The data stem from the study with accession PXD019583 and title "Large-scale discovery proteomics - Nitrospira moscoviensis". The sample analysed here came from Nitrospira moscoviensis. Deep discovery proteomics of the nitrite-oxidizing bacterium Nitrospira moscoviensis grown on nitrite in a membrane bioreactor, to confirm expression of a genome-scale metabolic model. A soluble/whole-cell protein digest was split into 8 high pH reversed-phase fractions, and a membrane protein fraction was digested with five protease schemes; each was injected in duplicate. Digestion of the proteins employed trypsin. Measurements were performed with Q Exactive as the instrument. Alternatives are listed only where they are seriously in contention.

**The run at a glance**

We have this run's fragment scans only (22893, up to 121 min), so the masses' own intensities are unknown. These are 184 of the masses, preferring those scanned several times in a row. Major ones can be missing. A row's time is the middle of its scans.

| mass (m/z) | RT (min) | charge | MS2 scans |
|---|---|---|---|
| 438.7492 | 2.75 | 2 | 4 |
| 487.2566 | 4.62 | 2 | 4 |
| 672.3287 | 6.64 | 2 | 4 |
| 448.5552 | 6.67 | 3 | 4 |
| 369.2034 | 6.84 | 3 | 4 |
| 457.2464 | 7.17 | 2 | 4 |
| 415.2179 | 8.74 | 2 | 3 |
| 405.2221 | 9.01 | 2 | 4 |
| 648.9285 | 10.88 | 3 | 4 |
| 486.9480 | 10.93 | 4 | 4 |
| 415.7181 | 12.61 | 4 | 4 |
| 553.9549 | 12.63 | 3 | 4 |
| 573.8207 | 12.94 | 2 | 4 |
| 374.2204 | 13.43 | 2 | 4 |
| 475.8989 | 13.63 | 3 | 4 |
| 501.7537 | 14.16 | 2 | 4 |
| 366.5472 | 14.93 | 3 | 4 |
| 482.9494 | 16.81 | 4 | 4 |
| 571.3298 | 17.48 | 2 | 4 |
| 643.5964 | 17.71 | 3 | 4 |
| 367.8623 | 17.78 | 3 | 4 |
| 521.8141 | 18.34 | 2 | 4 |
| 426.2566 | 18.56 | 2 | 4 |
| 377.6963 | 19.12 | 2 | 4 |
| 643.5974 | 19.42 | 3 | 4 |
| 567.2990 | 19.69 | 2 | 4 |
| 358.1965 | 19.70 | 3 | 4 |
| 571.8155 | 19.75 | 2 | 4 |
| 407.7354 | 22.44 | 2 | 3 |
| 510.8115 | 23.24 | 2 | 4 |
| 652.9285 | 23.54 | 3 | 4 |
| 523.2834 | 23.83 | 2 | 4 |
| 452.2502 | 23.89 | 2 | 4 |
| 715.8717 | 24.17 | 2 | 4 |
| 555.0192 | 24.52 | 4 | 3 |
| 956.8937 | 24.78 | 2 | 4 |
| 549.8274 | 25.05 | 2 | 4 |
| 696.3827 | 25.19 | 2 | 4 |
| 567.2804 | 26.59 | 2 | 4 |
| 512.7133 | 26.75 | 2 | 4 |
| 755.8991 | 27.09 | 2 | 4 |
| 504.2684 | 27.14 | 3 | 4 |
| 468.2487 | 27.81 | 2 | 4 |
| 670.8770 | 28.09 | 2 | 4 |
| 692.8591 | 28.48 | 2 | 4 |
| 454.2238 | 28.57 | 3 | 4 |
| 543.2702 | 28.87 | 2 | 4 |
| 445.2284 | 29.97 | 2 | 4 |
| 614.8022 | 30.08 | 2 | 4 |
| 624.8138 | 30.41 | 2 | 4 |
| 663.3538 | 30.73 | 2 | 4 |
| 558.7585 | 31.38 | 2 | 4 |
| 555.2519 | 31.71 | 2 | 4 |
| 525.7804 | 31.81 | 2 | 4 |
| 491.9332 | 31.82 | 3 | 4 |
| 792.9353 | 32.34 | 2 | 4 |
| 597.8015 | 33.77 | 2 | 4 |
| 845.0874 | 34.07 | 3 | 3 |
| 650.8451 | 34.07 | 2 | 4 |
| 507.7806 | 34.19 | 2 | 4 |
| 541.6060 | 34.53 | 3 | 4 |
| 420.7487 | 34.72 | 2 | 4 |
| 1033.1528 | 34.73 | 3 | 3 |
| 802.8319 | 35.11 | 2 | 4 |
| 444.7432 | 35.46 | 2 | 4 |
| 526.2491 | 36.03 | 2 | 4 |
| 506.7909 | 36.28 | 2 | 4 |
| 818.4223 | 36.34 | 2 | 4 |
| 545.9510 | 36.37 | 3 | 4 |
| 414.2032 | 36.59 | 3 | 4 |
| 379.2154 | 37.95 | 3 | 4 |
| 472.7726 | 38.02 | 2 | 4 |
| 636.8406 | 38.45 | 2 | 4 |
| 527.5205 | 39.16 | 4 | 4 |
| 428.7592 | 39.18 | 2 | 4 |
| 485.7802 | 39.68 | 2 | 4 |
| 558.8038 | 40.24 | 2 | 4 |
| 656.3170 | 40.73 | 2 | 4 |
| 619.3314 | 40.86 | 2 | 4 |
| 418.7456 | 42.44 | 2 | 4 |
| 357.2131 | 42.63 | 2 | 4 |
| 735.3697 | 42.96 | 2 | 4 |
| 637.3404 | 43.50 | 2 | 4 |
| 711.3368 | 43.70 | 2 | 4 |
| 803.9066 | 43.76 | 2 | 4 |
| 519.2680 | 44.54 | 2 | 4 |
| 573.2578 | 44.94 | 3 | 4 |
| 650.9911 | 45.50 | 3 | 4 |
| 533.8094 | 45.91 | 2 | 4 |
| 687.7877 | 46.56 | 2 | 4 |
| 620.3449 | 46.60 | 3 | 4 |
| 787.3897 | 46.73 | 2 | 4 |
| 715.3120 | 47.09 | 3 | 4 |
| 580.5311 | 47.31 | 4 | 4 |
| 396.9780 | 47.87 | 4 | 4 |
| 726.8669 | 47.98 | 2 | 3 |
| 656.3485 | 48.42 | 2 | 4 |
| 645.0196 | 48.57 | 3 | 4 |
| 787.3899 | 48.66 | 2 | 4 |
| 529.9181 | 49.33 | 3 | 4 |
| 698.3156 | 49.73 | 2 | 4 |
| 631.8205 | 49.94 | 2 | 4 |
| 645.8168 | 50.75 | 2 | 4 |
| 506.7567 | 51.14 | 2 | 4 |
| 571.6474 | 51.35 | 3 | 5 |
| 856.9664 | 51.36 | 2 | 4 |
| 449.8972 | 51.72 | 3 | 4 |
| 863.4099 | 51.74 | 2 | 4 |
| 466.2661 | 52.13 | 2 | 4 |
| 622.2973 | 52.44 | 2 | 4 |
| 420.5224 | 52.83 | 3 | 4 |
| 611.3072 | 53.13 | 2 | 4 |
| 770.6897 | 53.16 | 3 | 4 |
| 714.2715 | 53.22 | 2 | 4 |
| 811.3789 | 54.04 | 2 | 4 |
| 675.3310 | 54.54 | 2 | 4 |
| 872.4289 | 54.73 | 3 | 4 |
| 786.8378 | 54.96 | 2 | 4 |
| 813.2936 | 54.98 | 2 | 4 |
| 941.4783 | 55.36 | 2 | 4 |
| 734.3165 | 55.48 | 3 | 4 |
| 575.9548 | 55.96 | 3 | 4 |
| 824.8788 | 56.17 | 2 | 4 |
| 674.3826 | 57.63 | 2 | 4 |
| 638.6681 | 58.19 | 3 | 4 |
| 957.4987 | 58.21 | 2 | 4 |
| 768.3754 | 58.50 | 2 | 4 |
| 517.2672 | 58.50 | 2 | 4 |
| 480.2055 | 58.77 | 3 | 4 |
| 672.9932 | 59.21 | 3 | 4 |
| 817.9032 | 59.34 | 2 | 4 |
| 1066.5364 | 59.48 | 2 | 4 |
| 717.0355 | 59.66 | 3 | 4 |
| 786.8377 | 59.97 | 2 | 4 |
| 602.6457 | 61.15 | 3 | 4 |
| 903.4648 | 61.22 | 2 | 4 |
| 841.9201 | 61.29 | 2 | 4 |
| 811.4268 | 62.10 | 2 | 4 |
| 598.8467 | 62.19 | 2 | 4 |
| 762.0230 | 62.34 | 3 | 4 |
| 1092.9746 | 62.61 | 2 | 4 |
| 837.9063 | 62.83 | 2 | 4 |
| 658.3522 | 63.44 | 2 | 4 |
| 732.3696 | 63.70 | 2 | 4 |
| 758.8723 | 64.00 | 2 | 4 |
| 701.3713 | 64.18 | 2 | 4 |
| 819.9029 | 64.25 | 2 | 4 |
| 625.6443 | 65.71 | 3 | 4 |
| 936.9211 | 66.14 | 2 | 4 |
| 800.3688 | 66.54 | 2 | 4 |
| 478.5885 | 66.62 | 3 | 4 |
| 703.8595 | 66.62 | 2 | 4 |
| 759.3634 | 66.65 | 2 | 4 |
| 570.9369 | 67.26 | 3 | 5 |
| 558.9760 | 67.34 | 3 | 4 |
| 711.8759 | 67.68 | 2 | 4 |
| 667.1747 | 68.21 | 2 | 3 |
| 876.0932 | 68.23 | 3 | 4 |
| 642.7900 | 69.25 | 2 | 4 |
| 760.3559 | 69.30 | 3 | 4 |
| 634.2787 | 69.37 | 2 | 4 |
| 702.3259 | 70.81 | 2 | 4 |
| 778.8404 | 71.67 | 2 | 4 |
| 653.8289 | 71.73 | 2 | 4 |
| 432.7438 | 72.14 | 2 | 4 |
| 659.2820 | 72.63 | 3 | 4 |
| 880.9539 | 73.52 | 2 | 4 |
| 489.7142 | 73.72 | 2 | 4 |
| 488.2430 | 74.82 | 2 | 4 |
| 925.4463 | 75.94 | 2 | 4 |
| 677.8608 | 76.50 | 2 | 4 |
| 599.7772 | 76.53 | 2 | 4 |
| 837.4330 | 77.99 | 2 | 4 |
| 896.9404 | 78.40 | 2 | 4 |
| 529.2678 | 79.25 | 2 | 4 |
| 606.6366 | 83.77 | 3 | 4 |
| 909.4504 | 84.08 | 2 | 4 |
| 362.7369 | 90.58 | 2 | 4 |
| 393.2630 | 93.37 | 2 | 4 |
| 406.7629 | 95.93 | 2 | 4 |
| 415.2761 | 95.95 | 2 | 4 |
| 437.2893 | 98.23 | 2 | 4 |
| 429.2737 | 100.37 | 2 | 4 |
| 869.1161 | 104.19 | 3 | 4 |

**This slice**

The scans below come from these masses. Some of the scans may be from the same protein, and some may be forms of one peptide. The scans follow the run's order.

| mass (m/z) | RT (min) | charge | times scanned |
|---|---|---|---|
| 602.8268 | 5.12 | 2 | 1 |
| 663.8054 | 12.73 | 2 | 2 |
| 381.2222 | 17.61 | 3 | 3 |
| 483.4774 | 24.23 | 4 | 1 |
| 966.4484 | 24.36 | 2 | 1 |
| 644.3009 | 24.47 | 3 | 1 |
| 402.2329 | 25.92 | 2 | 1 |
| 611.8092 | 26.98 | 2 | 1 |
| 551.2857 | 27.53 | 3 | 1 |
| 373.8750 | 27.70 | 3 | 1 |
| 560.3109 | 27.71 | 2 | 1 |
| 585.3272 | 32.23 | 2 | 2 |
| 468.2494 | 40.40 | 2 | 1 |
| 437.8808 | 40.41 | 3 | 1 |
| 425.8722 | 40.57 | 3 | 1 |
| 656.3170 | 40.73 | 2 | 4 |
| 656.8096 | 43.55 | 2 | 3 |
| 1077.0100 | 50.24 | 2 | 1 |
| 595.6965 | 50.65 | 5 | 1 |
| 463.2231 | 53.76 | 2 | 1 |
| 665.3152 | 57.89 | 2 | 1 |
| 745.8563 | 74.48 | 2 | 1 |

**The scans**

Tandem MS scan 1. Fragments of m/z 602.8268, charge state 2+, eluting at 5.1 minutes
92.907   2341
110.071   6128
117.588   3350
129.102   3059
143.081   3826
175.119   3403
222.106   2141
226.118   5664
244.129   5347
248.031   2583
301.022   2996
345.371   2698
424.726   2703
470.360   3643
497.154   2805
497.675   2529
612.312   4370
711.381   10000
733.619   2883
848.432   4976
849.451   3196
Likeliest peptide: AATLHVQHATR (confident)
Protein: Uncharacterized protein (NITMOv2_2498, A0A0K2GD89)
Fragment matches: y6 711.38, H immonium 110.07, b3-H2O 226.12, b3 244.13, y7 848.43, y5 612.31, b2 143.08, y1 175.12, y7^2+ 424.73

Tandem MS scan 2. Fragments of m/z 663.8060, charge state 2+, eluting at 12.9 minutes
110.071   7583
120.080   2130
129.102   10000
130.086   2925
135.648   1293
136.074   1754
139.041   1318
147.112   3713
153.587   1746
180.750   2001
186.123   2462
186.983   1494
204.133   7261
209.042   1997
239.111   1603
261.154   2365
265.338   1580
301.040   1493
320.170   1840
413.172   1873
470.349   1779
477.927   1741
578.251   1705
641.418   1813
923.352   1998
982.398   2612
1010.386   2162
Likeliest peptide: YREEQGC[Carbamidomethyl]SLGK (confident)
Protein: Plastocyanin-like domain-containing protein (NITMOv2_3660, A0A0K2GHG0)
Fragment matches: y1-H2O 129.10, y2 204.13, y1 147.11, y1-NH3 130.09, a8 982.40, y2-H2O 186.12, b8 1010.39, b7 923.35, b2 320.17, Y immonium 136.07, b4 578.25

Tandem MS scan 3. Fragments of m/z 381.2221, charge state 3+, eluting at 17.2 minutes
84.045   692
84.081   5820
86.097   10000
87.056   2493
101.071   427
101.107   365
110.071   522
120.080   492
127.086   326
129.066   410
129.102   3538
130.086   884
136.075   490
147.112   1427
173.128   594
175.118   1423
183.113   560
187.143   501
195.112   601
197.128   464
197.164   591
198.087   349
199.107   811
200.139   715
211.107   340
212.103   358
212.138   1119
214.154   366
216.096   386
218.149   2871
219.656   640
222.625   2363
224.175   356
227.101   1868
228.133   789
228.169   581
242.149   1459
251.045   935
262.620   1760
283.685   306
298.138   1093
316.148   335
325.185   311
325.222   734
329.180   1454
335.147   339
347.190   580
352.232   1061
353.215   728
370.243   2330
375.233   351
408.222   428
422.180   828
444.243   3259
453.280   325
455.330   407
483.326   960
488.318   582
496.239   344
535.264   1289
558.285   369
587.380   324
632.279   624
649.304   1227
Likeliest peptide: KIQITNPEAK (confident)
Protein: Plastocyanin-like domain-containing protein (NITMOv2_3660, A0A0K2GHG0)
Fragment matches: L/I immonium 86.10, K-NH3 immonium 84.08, y1-H2O 129.10, y4 444.24, y2 218.15, N immonium 87.06, y4^2+ 222.63, b3 370.24, int. PE 227.10, int. IQ 242.15, y3-H2O 329.18, y1 147.11, int. PEA 298.14, b3-H2O 352.23, b4 483.33, y1-NH3 130.09, int. PE-CO 199.11, b3-NH3 353.22, y2-H2O 200.14, E-H2O immonium 84.05, y3 347.19, Q immonium 101.07, a4 455.33, int. TN 216.10, y5 558.29, int. IQ-CO 214.15, a1 101.11, int. NP 212.10, b2-H2O 224.18, int. TN-H2O 198.09, b5-H2O^2+ 283.69

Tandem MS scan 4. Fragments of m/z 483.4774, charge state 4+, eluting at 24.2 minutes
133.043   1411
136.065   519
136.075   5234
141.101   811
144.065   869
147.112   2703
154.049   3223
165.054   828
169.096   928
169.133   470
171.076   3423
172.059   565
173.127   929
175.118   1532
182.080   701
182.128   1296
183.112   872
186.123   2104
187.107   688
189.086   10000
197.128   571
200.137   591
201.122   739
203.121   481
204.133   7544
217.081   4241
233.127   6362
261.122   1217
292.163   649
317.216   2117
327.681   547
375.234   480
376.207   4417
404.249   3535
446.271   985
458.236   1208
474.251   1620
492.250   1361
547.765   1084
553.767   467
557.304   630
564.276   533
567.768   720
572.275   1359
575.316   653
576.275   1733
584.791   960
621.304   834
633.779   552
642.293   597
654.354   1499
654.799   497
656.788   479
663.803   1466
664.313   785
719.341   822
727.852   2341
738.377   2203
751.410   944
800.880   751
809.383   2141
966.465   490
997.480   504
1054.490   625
Likeliest peptide: SEPYKYREEQGC[Carbamidomethyl]SLGK (confident)
Protein: Plastocyanin-like domain-containing protein (NITMOv2_3660, A0A0K2GHG0)
Fragment matches: a2 189.09, y2 204.13, int. PY-CO 233.13, Y immonium 136.08, b2 217.08, y4 404.25, y1 147.11, y12^2+ 727.85, y13^2+ 809.38, y3 317.22, y2-H2O 186.12, y11^2+ 663.80, C(cam) immonium 133.04, y14^3+ 572.28, int. PY 261.12, int. SL-CO 173.13, int. SL-H2O 183.11, y6 621.30, y12-NH3^2+ 719.34, int. SL 201.12, y2-NH3 187.11, int. YK 292.16, y5 564.28, y11-H2O^2+ 654.80

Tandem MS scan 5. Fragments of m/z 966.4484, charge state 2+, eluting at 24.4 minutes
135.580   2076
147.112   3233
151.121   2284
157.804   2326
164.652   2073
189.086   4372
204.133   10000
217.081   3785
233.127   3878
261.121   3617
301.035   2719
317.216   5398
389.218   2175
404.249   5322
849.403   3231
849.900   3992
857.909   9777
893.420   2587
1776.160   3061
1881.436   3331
Likeliest peptide: SEPYKYREEQGC[Carbamidomethyl]SLGK at M+1 (probable)
Protein: Plastocyanin-like domain-containing protein (NITMOv2_3660, A0A0K2GHG0)
Fragment matches: y2 204.13, y14^2+ 857.91, y3 317.22, y4 404.25, a2 189.09, y14-NH3^2+ iso1 849.90, int. PY-CO 233.13, b2 217.08, int. PY 261.12, y1 147.11, y14-NH3^2+ 849.40, int. PYK 389.22

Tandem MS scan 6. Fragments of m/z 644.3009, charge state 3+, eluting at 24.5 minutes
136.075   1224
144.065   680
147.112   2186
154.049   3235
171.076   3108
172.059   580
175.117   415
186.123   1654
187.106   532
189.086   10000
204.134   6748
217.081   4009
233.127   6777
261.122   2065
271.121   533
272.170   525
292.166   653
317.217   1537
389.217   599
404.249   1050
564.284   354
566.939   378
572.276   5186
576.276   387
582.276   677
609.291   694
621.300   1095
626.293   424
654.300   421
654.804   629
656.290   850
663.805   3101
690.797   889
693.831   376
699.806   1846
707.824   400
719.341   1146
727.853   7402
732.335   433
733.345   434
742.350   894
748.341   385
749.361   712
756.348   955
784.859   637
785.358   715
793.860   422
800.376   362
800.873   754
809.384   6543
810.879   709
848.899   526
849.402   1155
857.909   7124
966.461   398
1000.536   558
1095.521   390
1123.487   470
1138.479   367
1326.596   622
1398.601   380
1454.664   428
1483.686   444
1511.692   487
The same neutral mass as scan 4, in a different charge state and at about the same time. The peaks in common include scan 4's y3, y4, y5, y6, y11^2+, y12^2+, y13^2+ and y14^3+.
Likeliest peptide: SEPYKYREEQGC[Carbamidomethyl]SLGK (confident)
Protein: Plastocyanin-like domain-containing protein (NITMOv2_3660, A0A0K2GHG0)
Fragment matches: a2 189.09, y12^2+ 727.85, y14^2+ 857.91, int. PY-CO 233.13, y2 204.13, y13^2+ 809.38, y14^3+ 572.28, b2 217.08, y11^2+ 663.81, y1 147.11, int. PY 261.12, y2-H2O 186.12, y3 317.22, Y immonium 136.08, y14-NH3^2+ 849.40, y12-NH3^2+ 719.34, y6 621.30, y4 404.25, y13-NH3^2+ 800.87, y7 749.36, y10^2+ 582.28, int. YK 292.17, y11-H2O^2+ 654.80, y11 1326.60, int. PYK 389.22, y2-NH3 187.11, y14-H2O^2+ 848.90, y7-NH3 732.34, y13-H2O^2+ 800.38, y5 564.28

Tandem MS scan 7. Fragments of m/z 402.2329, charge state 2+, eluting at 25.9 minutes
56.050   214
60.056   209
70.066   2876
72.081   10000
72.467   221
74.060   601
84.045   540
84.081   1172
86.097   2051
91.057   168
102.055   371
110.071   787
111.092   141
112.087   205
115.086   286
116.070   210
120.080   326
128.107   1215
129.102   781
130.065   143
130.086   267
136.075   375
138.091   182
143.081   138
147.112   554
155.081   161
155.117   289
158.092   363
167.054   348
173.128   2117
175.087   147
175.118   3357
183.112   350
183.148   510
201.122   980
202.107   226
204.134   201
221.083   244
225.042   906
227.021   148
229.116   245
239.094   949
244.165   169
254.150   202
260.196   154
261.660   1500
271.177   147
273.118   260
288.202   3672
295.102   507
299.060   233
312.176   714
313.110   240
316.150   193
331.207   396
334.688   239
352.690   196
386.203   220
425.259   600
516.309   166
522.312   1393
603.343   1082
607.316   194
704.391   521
Likeliest peptide: VTSLDIR (confident)
Protein: Outer membrane protein assembly factor BamA (NITMOv2_3540, A0A0K2GH52)
Fragment matches: V immonium 72.08, y2 288.20, y1 175.12, a2 173.13, L/I immonium 86.10, y5 603.34, b2 201.12, T immonium 74.06, y6 704.39, y1-NH3 158.09, b2-H2O 183.11, int. LD 229.12, y3-NH3 386.20, R-NH3 immonium 112.09, int. SLD 316.15, y4 516.31, y2-NH3 271.18

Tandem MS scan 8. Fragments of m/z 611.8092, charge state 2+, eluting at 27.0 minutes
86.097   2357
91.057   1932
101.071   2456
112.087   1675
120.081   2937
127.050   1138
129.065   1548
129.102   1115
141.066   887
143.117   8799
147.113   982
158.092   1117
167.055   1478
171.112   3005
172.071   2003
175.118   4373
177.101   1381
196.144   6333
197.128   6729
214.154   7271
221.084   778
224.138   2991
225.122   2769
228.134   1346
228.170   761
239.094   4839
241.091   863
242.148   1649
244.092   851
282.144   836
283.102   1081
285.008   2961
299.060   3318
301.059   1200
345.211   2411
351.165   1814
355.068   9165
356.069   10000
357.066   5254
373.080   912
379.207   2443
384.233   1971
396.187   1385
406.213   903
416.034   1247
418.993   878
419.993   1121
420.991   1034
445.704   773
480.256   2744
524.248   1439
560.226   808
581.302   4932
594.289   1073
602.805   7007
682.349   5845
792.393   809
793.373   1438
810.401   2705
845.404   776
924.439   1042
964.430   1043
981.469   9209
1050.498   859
Likeliest peptide: QLGNQTTTGFR (confident)
Protein: Outer membrane protein assembly factor BamA (NITMOv2_3540, A0A0K2GH52)
Fragment matches: y9 981.47, int. LG-CO 143.12, a2 214.15, prec-H2O^2+ 602.81, y6 682.35, y5 581.30, y1 175.12, int. LG 171.11, b2-H2O 224.14, F immonium 120.08, b2-NH3 225.12, y4 480.26, y7 810.40, a1 101.07, y3 379.21, L/I immonium 86.10, int. GN 172.07, R-NH3 immonium 112.09, b2 242.15, b5-NH3 524.25, y7-NH3 793.37, b4-NH3 396.19, y1-NH3 158.09, b3-NH3 282.14, y7-H2O 792.39

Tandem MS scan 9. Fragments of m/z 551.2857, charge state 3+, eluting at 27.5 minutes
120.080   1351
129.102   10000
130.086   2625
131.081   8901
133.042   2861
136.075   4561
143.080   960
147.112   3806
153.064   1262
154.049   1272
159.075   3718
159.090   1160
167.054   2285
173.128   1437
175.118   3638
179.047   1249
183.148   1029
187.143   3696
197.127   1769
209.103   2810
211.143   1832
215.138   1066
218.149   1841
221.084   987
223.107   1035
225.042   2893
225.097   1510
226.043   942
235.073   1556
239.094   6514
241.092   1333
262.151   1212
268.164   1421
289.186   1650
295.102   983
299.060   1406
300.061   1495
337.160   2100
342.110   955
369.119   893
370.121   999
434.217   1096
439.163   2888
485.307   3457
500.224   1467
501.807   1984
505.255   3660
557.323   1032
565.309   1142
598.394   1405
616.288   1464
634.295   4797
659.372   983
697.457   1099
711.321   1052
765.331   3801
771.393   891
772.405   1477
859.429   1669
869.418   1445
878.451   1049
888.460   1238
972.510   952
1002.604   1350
Likeliest peptide: SASM[Oxidation]EQPAHVIPVAAK (confident)
Protein: Plastocyanin-like domain-containing protein (NITMOv2_3660, A0A0K2GHG0)
Fragment matches: y1-H2O 129.10, a2 131.08, y1 147.11, b2 159.08, y5 485.31, y1-NH3 130.09, y10^2+ 501.81, y2 218.15, y3 289.19, int. PVA 268.16, y6 598.39, y10 1002.60, y7 697.46, y11-NH3^2+ 557.32

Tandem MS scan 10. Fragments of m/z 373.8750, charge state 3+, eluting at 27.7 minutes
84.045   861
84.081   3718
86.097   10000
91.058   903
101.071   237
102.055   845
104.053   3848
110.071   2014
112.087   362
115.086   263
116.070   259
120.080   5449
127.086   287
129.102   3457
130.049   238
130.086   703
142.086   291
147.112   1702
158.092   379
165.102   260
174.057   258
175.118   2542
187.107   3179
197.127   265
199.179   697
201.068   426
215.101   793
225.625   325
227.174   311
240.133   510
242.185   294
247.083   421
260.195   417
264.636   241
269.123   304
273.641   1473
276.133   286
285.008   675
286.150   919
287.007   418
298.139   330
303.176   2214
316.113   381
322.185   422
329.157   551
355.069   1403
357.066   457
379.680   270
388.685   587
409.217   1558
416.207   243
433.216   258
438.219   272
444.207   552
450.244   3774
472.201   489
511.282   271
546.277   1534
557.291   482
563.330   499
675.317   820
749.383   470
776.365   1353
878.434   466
Likeliest peptide: IKEGEIFQR (confident)
Protein: Outer membrane protein assembly factor BamA (NITMOv2_3540, A0A0K2GH52)
Fragment matches: L/I immonium 86.10, F immonium 120.08, y3 450.24, K-NH3 immonium 84.08, y1 175.12, y2 303.18, y2-NH3 286.15, E-H2O immonium 84.05, E immonium 102.06, int. KEGE 444.21, y4 563.33, b5 557.29, y6 749.38, y7 878.43, int. EGE 316.11, y1-NH3 158.09, R-NH3 immonium 112.09, y3^2+ 225.63, b2 242.19, y3-NH3 433.22, Q immonium 101.07
Likely also present: MDVTEHSFR/3 at m/z 374.50, with y2 322.19, y3 409.22, y4 546.28, y5 675.32, y6 776.37

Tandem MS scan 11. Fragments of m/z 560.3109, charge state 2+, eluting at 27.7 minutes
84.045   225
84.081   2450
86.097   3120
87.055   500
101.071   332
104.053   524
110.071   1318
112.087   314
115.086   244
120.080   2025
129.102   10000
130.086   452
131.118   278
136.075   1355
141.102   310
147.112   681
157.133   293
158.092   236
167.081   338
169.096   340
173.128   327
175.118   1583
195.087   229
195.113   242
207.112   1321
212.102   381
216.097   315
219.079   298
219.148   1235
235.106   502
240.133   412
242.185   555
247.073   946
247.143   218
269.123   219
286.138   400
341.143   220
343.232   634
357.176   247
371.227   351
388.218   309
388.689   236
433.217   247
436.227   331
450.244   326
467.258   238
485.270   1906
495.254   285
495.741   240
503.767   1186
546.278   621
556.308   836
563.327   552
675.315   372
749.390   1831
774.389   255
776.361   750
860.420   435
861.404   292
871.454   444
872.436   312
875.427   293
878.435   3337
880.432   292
The same neutral mass as scan 10, in a different charge state and at about the same time. Shared peaks include that scan's b2, y1, y3, y4, y6 and y7.
Likeliest peptide: IKEGEIFQR (confident)
Protein: Outer membrane protein assembly factor BamA (NITMOv2_3540, A0A0K2GH52)
Fragment matches: y7 878.44, L/I immonium 86.10, K-NH3 immonium 84.08, F immonium 120.08, y6 749.39, y1 175.12, y8^2+ 503.77, a3 343.23, b2 242.19, y4 563.33, y7-H2O 860.42, b3 371.23, Q immonium 101.07, y3 450.24, R-NH3 immonium 112.09, y7-NH3 861.40, y8-NH3^2+ 495.25, y3-NH3 433.22, y1-NH3 158.09, E-H2O immonium 84.05
Likely also present: MDVTEHSFR/2 at m/z 561.25, with b2 247.07, y4 546.28, y5 675.32, y6 776.36, y7 875.43

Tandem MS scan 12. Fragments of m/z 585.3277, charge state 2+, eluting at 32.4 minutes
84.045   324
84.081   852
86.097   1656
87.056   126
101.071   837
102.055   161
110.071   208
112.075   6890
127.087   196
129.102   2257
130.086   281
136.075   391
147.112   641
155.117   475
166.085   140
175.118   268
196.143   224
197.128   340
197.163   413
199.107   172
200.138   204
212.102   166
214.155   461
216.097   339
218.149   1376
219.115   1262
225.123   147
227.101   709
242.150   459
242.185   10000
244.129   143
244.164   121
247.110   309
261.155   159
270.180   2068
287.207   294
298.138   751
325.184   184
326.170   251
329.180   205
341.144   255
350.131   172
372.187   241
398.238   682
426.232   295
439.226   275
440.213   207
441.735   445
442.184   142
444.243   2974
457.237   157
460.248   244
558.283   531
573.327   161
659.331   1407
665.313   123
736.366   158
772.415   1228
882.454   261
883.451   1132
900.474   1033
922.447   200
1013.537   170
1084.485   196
Compared with scan 3, the neutral mass is about 28.00 Da heavier. Shared peaks include scan 3's y1, y2, y4 and y5. Moved by the same mass: scan 3's b3 to 398.24.
Likeliest peptide: K[Formyl]IQITNPEAK (probable)
Protein: Plastocyanin-like domain-containing protein (NITMOv2_3660, A0A0K2GHG0)
Fragment matches: a2 242.19, y4 444.24, a1 129.10, b2 270.18, L/I immonium 86.10, y6 659.33, y2 218.15, y7 772.42, y8-NH3 883.45, y8 900.47, K-NH3 immonium 84.08, Q immonium 101.07, int. PEA 298.14, int. PE 227.10, b3 398.24, y1 147.11, y5 558.28, int. IQ-CO 214.16, int. IQ 242.15, y8-H2O^2+ 441.74, int. TN 216.10, E-H2O immonium 84.05, y4-H2O 426.23, y1-NH3 130.09, int. NPE 341.14, y3-H2O 329.18, y2-H2O 200.14, int. PE-CO 199.11, int. NP 212.10, E immonium 102.06, int. QITN 457.24, N immonium 87.06

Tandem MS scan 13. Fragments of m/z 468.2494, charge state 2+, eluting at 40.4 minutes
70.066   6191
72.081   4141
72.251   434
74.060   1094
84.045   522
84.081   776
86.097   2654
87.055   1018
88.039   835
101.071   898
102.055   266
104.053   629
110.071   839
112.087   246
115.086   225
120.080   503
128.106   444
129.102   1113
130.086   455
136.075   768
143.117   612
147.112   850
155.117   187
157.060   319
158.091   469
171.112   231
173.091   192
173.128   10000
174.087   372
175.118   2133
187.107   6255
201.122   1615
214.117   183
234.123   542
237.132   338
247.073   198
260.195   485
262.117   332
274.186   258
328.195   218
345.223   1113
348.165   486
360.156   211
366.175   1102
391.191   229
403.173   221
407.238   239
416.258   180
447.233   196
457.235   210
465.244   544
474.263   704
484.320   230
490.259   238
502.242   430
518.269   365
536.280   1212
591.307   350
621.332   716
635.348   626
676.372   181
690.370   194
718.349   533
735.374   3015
Likeliest peptide: TVNFEGLR (confident)
Protein: Outer membrane protein assembly factor BamA (NITMOv2_3540, A0A0K2GH52)
Fragment matches: a2 173.13, V immonium 72.08, y6 735.37, L/I immonium 86.10, y1 175.12, b2 201.12, y3 345.22, a1 74.06, N immonium 87.06, y5 621.33, y4 474.26, int. GL-CO 143.12, int. NF-CO 234.12, y6-NH3 718.35, E-H2O immonium 84.05, F immonium 120.08, y1-NH3 158.09, int. NF 262.12, E immonium 102.06, R-NH3 immonium 112.09, int. GL 171.11, y3-NH3 328.20, y4-NH3 457.24, int. VN 214.12

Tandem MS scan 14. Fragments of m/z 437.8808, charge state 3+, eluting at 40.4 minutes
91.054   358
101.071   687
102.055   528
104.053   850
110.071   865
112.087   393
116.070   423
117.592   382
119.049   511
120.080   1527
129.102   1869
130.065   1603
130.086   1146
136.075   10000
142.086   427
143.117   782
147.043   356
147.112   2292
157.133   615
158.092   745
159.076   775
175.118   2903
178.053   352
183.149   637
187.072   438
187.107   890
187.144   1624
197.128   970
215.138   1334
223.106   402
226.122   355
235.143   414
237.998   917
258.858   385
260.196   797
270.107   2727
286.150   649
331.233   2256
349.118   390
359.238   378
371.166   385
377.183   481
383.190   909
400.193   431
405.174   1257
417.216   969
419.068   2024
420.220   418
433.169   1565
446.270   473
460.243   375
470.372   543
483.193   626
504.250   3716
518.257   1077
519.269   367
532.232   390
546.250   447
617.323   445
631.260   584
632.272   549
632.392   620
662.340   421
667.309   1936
Likeliest peptide: LPGDYVYSNQR (confident)
Protein: Plastocyanin-like domain-containing protein (NITMOv2_3660, A0A0K2GHG0)
Fragment matches: Y immonium 136.08, y4 504.25, y1 175.12, int. PGD 270.11, y5 667.31, int. PGDY 433.17, a5 518.26, y3 417.22, b4 383.19, y1-NH3 158.09, Q immonium 101.07, y2-NH3 286.15, a2 183.15, b5 546.25, y3-NH3 400.19, R-NH3 immonium 112.09

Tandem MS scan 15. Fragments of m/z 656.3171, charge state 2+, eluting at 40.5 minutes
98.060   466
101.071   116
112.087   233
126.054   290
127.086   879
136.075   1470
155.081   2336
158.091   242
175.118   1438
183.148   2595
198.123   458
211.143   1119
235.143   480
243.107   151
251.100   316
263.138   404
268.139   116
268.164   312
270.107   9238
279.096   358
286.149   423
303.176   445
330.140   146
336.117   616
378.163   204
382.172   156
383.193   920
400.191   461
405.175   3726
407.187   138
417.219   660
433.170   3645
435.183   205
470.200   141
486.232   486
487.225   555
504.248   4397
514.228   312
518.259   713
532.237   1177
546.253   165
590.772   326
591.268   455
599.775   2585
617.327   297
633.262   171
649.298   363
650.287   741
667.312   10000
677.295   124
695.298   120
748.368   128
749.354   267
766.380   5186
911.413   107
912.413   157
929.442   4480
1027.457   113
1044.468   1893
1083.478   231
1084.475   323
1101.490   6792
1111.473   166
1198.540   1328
The same neutral mass as scan 14, at another charge and at about the same time. The peaks in common include scan 14's b4, b5, y1, y3, y4 and y5.
Likeliest peptide: LPGDYVYSNQR (confident)
Protein: Plastocyanin-like domain-containing protein (NITMOv2_3660, A0A0K2GHG0)
Fragment matches: y5 667.31, int. PGD 270.11, y9 1101.49, y6 766.38, y7 929.44, y4 504.25, int. PGDY 433.17, a2 183.15, y10^2+ 599.78, int. PG 155.08, y8 1044.47, Y immonium 136.08, y1 175.12, y10 1198.54, int. PGDYV 532.24, b2 211.14, b4 383.19, int. PG-CO 127.09, y5-NH3 650.29, a5 518.26, y3 417.22, int. GDY 336.12, y4-NH3 487.23, int. YV-CO 235.14, y3-NH3 400.19, y10-NH3^2+ 591.27, y2 303.18, y2-NH3 286.15, int. YV 263.14, y5-H2O 649.30, int. DY 279.10, y10-H2O^2+ 590.77, int. YS 251.10, y8-NH3^2+ 514.23, b3 268.16, y6-NH3 749.35, y1-NH3 158.09, R-NH3 immonium 112.09, y9-H2O 1083.48, int. GDYV 435.18, int. DYV 378.16, b5 546.25, y7-NH3 912.41, int. NQ 243.11, int. SNQ 330.14, y6-H2O 748.37, int. PGDYVY 695.30, Q immonium 101.07

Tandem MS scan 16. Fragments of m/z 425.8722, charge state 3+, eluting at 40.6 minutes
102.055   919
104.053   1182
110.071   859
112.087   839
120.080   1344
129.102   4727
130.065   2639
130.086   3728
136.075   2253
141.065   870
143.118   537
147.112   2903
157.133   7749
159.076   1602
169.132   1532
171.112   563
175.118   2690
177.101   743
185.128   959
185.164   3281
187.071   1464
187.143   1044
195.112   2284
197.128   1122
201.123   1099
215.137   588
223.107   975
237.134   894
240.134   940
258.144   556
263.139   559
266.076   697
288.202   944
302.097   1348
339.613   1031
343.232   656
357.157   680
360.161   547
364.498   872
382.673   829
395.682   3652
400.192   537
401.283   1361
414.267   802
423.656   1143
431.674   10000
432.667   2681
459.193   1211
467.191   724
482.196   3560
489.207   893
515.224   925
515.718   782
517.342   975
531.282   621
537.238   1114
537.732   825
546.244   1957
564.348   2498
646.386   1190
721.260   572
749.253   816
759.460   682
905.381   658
Likeliest peptide: ALPVC[Carbamidomethyl]PADAPVK with a calcium ion in place of two protons (+37.947 Da); the site is not settled (possible)
Protein: Plastocyanin-like domain-containing protein (NITMOv2_3660, A0A0K2GHG0), if the peptide is right
Fragment matches: a2 157.13, y1-H2O 129.10, y1-NH3 130.09, y1 147.11, y10^2+ 546.24, y10-H2O^2+ 537.24, b2 185.13, y9-NH3^2+ 489.21, y10^3+ 364.50, y10-NH3^2+ 537.73, y4 414.27, int. PVC[Carbamidomethyl] 357.16, y3 343.23

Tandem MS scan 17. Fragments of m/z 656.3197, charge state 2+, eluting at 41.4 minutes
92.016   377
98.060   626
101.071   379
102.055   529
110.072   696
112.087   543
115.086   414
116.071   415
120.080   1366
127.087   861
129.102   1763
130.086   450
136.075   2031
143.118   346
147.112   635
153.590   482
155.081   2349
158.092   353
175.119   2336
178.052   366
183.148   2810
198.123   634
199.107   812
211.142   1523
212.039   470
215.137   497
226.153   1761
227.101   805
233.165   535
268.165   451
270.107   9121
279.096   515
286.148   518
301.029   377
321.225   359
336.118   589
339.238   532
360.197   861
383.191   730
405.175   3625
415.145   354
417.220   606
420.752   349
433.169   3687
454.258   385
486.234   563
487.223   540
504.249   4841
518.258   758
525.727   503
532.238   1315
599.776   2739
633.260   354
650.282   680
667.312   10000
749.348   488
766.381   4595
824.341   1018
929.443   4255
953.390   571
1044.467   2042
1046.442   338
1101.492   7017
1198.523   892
The same neutral mass as scan 14, in a different charge state. The peaks in common include that scan's b4, y1, y3, y4 and y5.
Likeliest peptide: LPGDYVYSNQR (confident)
Protein: Plastocyanin-like domain-containing protein (NITMOv2_3660, A0A0K2GHG0)
Fragment matches: y5 667.31, int. PGD 270.11, y9 1101.49, y4 504.25, y6 766.38, y7 929.44, int. PGDY 433.17, a2 183.15, y10^2+ 599.78, int. PG 155.08, y1 175.12, y8 1044.47, Y immonium 136.08, b2 211.14, int. PGDYV 532.24, int. PG-CO 127.09, b4 383.19, y5-NH3 650.28, y3 417.22, int. GDY 336.12, y4-H2O 486.23, R-NH3 immonium 112.09, y4-NH3 487.22, y2-NH3 286.15, int. DY 279.10, y6-NH3 749.35, b3 268.17, Q immonium 101.07, y1-NH3 158.09

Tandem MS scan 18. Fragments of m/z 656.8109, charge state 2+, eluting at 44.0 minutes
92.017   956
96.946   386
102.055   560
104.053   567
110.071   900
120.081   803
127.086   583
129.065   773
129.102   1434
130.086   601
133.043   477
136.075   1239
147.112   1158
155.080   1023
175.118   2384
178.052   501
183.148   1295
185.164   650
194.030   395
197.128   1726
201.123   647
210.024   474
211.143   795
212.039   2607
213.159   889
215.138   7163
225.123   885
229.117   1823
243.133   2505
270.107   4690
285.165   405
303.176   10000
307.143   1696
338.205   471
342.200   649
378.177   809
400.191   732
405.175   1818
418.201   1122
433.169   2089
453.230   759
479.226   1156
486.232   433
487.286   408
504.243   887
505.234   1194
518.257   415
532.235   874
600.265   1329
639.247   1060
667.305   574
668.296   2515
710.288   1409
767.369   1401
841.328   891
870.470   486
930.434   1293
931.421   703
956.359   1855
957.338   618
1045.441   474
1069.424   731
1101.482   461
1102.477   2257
Relative to scan 17, the neutral mass is about 0.98 Da heavier. Shared peaks include scan 17's b2 and y1. Shifted by that mass: scan 17's y3 to 418.20, y4 to 505.23, y5 to 668.30, y6 to 767.37, y7 to 930.43.
Likeliest peptide: LPGDYVYSN[Deamidated]QR (confident)
Protein: Plastocyanin-like domain-containing protein (NITMOv2_3660, A0A0K2GHG0)
Fragment matches: y2 303.18, int. PGD 270.11, y5 668.30, y1 175.12, y9 1102.48, int. PGDY 433.17, y6 767.37, y10^2+ 600.27, a2 183.15, y7 930.43, Y immonium 136.08, y4 505.23, y3 418.20, int. PGDYV 532.24, b2 211.14, y3-H2O 400.19, y8 1045.44, y2-H2O 285.17

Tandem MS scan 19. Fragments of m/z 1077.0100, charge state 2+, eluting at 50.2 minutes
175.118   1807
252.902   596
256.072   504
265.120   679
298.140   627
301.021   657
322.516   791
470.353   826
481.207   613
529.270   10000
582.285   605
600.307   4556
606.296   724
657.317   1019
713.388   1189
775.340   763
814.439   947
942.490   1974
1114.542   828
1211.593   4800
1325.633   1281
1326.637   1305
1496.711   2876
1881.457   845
Likeliest peptide: DSLGANVGNNPGDQTIAPGAER (probable)
Protein: Plastocyanin-like domain-containing protein (NITMOv2_3660, A0A0K2GHG0)
Fragment matches: y5 529.27, y12 1211.59, y6 600.31, y15 1496.71, y9 942.49, y1 175.12, y13 iso1 1326.64, y13 1325.63, y7 713.39, b7 657.32, y8 814.44, y11 1114.54, y12^2+ 606.30, b3-H2O 298.14

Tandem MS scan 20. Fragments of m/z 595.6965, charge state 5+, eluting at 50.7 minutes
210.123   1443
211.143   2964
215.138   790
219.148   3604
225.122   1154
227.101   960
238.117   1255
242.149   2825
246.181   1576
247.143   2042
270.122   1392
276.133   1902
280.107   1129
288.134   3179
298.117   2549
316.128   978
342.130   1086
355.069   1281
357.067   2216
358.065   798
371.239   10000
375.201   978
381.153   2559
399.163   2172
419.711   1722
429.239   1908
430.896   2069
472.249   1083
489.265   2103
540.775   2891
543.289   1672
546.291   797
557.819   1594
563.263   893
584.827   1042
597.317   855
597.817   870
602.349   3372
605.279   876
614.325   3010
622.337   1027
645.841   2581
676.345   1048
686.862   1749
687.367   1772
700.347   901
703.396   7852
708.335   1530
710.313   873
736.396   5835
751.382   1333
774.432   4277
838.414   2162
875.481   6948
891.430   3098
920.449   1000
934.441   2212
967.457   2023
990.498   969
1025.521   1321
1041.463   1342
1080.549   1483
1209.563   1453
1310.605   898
Likeliest peptide: VFQPC[Carbamidomethyl]KADKPEDPATPIIESHAGDPVR (confident)
Protein: Plastocyanin-like domain-containing protein (NITMOv2_3660, A0A0K2GHG0)
Fragment matches: y3 371.24, a2 219.15, b16^2+ 891.43, y6 614.33, y10^2+ 540.78, y12^2+ 645.84, int. HAGD 381.15, y8 838.41, y12^3+ 430.90, b2 247.14, y9 967.46, y13-H2O^2+ 687.37, y8^2+ 419.71, y5 543.29, b12^2+ 708.34, y10 1080.55, y7 751.38, int. PED 342.13, b4 472.25, b3 375.20, int. PC[Carbamidomethyl]KADK 700.35, y11^2+ iso1 597.82, y11^2+ 597.32

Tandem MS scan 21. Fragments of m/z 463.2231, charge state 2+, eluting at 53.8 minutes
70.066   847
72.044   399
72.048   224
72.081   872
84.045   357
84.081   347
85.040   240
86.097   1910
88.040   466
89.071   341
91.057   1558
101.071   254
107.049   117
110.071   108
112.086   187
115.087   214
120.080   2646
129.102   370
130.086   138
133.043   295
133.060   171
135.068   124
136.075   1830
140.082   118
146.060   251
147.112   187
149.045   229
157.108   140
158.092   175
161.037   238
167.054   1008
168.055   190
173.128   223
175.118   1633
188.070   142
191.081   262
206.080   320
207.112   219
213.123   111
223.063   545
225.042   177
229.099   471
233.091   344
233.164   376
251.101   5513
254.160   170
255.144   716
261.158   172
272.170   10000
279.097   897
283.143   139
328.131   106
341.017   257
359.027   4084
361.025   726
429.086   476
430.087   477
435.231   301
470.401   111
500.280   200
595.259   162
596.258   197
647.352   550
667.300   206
Likeliest peptide: DYFLDPR (probable)
Protein: Outer membrane protein assembly factor BamA (NITMOv2_3540, A0A0K2GH52)
Fragment matches: y2 272.17, a2 251.10, F immonium 120.08, L/I immonium 86.10, Y immonium 136.08, y1 175.12, b2 279.10, P immonium 70.07, y2-NH3 255.14, y5 647.35, a1 88.04, int. FL-CO 233.16, y4 500.28, R-NH3 immonium 112.09, y1-NH3 158.09, int. FL 261.16, y2-H2O 254.16, y1-H2O 157.11

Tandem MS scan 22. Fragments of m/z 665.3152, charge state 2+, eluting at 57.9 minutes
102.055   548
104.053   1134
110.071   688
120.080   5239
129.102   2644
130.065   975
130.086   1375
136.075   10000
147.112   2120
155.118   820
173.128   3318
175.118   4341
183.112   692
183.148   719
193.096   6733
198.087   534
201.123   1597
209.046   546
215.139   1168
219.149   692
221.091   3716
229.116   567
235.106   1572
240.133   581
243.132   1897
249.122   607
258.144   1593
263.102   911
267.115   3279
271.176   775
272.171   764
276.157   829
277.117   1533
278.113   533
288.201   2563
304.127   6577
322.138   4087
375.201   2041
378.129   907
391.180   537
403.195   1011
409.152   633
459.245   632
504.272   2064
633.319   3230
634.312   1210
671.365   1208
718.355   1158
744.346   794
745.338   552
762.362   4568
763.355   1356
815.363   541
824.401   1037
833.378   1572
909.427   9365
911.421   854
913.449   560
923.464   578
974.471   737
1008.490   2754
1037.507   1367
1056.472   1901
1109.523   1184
Likeliest peptide: GYTVFEESELR (confident)
Protein: Outer membrane protein assembly factor BamA (NITMOv2_3540, A0A0K2GH52)
Fragment matches: Y immonium 136.08, y7 909.43, a2 193.10, b3-H2O 304.13, F immonium 120.08, y6 762.36, y1 175.12, b3 322.14, b2 221.09, int. TV-CO 173.13, y5 633.32, y8 1008.49, y2 288.20, y4 504.27, int. EL 243.13, int. TV 201.12, int. FE 277.12, int. EL-CO 215.14, b4-H2O 403.20, y6-H2O 744.35, y2-NH3 271.18, int. TV-H2O 183.11, int. FE-CO 249.12, y6-NH3 745.34, E immonium 102.06

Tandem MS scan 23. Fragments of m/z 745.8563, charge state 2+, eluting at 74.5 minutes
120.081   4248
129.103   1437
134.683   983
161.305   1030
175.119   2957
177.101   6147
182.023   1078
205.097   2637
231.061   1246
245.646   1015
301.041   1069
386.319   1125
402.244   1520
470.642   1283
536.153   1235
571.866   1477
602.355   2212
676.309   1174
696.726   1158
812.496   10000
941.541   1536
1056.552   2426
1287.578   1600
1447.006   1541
Likeliest peptide: GFDDDEPLSLNLR (confident)
Protein: Outer membrane protein assembly factor BamA (NITMOv2_3540, A0A0K2GH52)
Fragment matches: y7 812.50, a2 177.10, F immonium 120.08, y1 175.12, b2 205.10, y9 1056.55, y5 602.36, y8 941.54, y3 402.24, int. DD 231.06

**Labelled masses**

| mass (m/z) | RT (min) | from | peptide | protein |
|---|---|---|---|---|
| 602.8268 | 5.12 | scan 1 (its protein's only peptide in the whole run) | AATLHVQHATR | Uncharacterized protein (A0A0K2GD89) (rests on one peptide) |
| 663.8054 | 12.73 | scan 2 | YREEQGC[Carbamidomethyl]SLGK | Plastocyanin-like domain-containing protein (A0A0K2GHG0) |
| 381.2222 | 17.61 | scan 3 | KIQITNPEAK | Plastocyanin-like domain-containing protein (A0A0K2GHG0) |
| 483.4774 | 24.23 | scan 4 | SEPYKYREEQGC[Carbamidomethyl]SLGK | Plastocyanin-like domain-containing protein (A0A0K2GHG0) |
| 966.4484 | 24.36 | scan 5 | SEPYKYREEQGC[Carbamidomethyl]SLGK at M+1 | Plastocyanin-like domain-containing protein (A0A0K2GHG0) |
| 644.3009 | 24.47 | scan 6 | SEPYKYREEQGC[Carbamidomethyl]SLGK | Plastocyanin-like domain-containing protein (A0A0K2GHG0) |
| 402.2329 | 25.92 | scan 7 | VTSLDIR | Outer membrane protein assembly factor BamA (A0A0K2GH52) |
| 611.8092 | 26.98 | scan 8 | QLGNQTTTGFR | Outer membrane protein assembly factor BamA (A0A0K2GH52) |
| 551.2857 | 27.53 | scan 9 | SASM[Oxidation]EQPAHVIPVAAK | Plastocyanin-like domain-containing protein (A0A0K2GHG0) |
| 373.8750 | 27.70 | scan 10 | IKEGEIFQR | Outer membrane protein assembly factor BamA (A0A0K2GH52) |
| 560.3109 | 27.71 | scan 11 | IKEGEIFQR | Outer membrane protein assembly factor BamA (A0A0K2GH52) |
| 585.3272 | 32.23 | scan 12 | K[Formyl]IQITNPEAK | Plastocyanin-like domain-containing protein (A0A0K2GHG0) |
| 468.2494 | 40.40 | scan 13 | TVNFEGLR | Outer membrane protein assembly factor BamA (A0A0K2GH52) |
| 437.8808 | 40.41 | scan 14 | LPGDYVYSNQR | Plastocyanin-like domain-containing protein (A0A0K2GHG0) |
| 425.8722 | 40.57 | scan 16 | ALPVC[Carbamidomethyl]PADAPVK, carrying a calcium ion in place of two protons (+37.947 Da) at an undetermined site (only a guess) | Plastocyanin-like domain-containing protein (A0A0K2GHG0), if the peptide is right |
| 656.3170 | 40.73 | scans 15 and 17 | LPGDYVYSNQR | Plastocyanin-like domain-containing protein (A0A0K2GHG0) |
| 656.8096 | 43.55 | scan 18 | LPGDYVYSN[Deamidated]QR | Plastocyanin-like domain-containing protein (A0A0K2GHG0) |
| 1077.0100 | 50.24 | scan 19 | DSLGANVGNNPGDQTIAPGAER | Plastocyanin-like domain-containing protein (A0A0K2GHG0) |
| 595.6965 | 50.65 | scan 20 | VFQPC[Carbamidomethyl]KADKPEDPATPIIESHAGDPVR | Plastocyanin-like domain-containing protein (A0A0K2GHG0) |
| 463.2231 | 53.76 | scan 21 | DYFLDPR | Outer membrane protein assembly factor BamA (A0A0K2GH52) |
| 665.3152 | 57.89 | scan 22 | GYTVFEESELR | Outer membrane protein assembly factor BamA (A0A0K2GH52) |
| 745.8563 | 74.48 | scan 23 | GFDDDEPLSLNLR | Outer membrane protein assembly factor BamA (A0A0K2GH52) |

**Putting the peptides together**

- Scans 2, 3, 4, 5, 6, 9, 12, 14, 15, 17, 18, 19 and 20: 7 peptides of Plastocyanin-like domain-containing protein (NITMOv2_3660, A0A0K2GHG0). These scans cover residues 1257-1266, 1322-1343, 1456-1498, 1555-1565 and 1599-1614 of its 1614 residues. Scan 16 may belong here too.
- Scans 7, 8, 10, 11, 13, 21, 22 and 23: 7 peptides of Outer membrane protein assembly factor BamA (NITMOv2_3540, A0A0K2GH52). These scans cover residues 44-50, 198-205, 304-314, 319-327, 576-586, 595-601 and 725-737 of its 780 residues.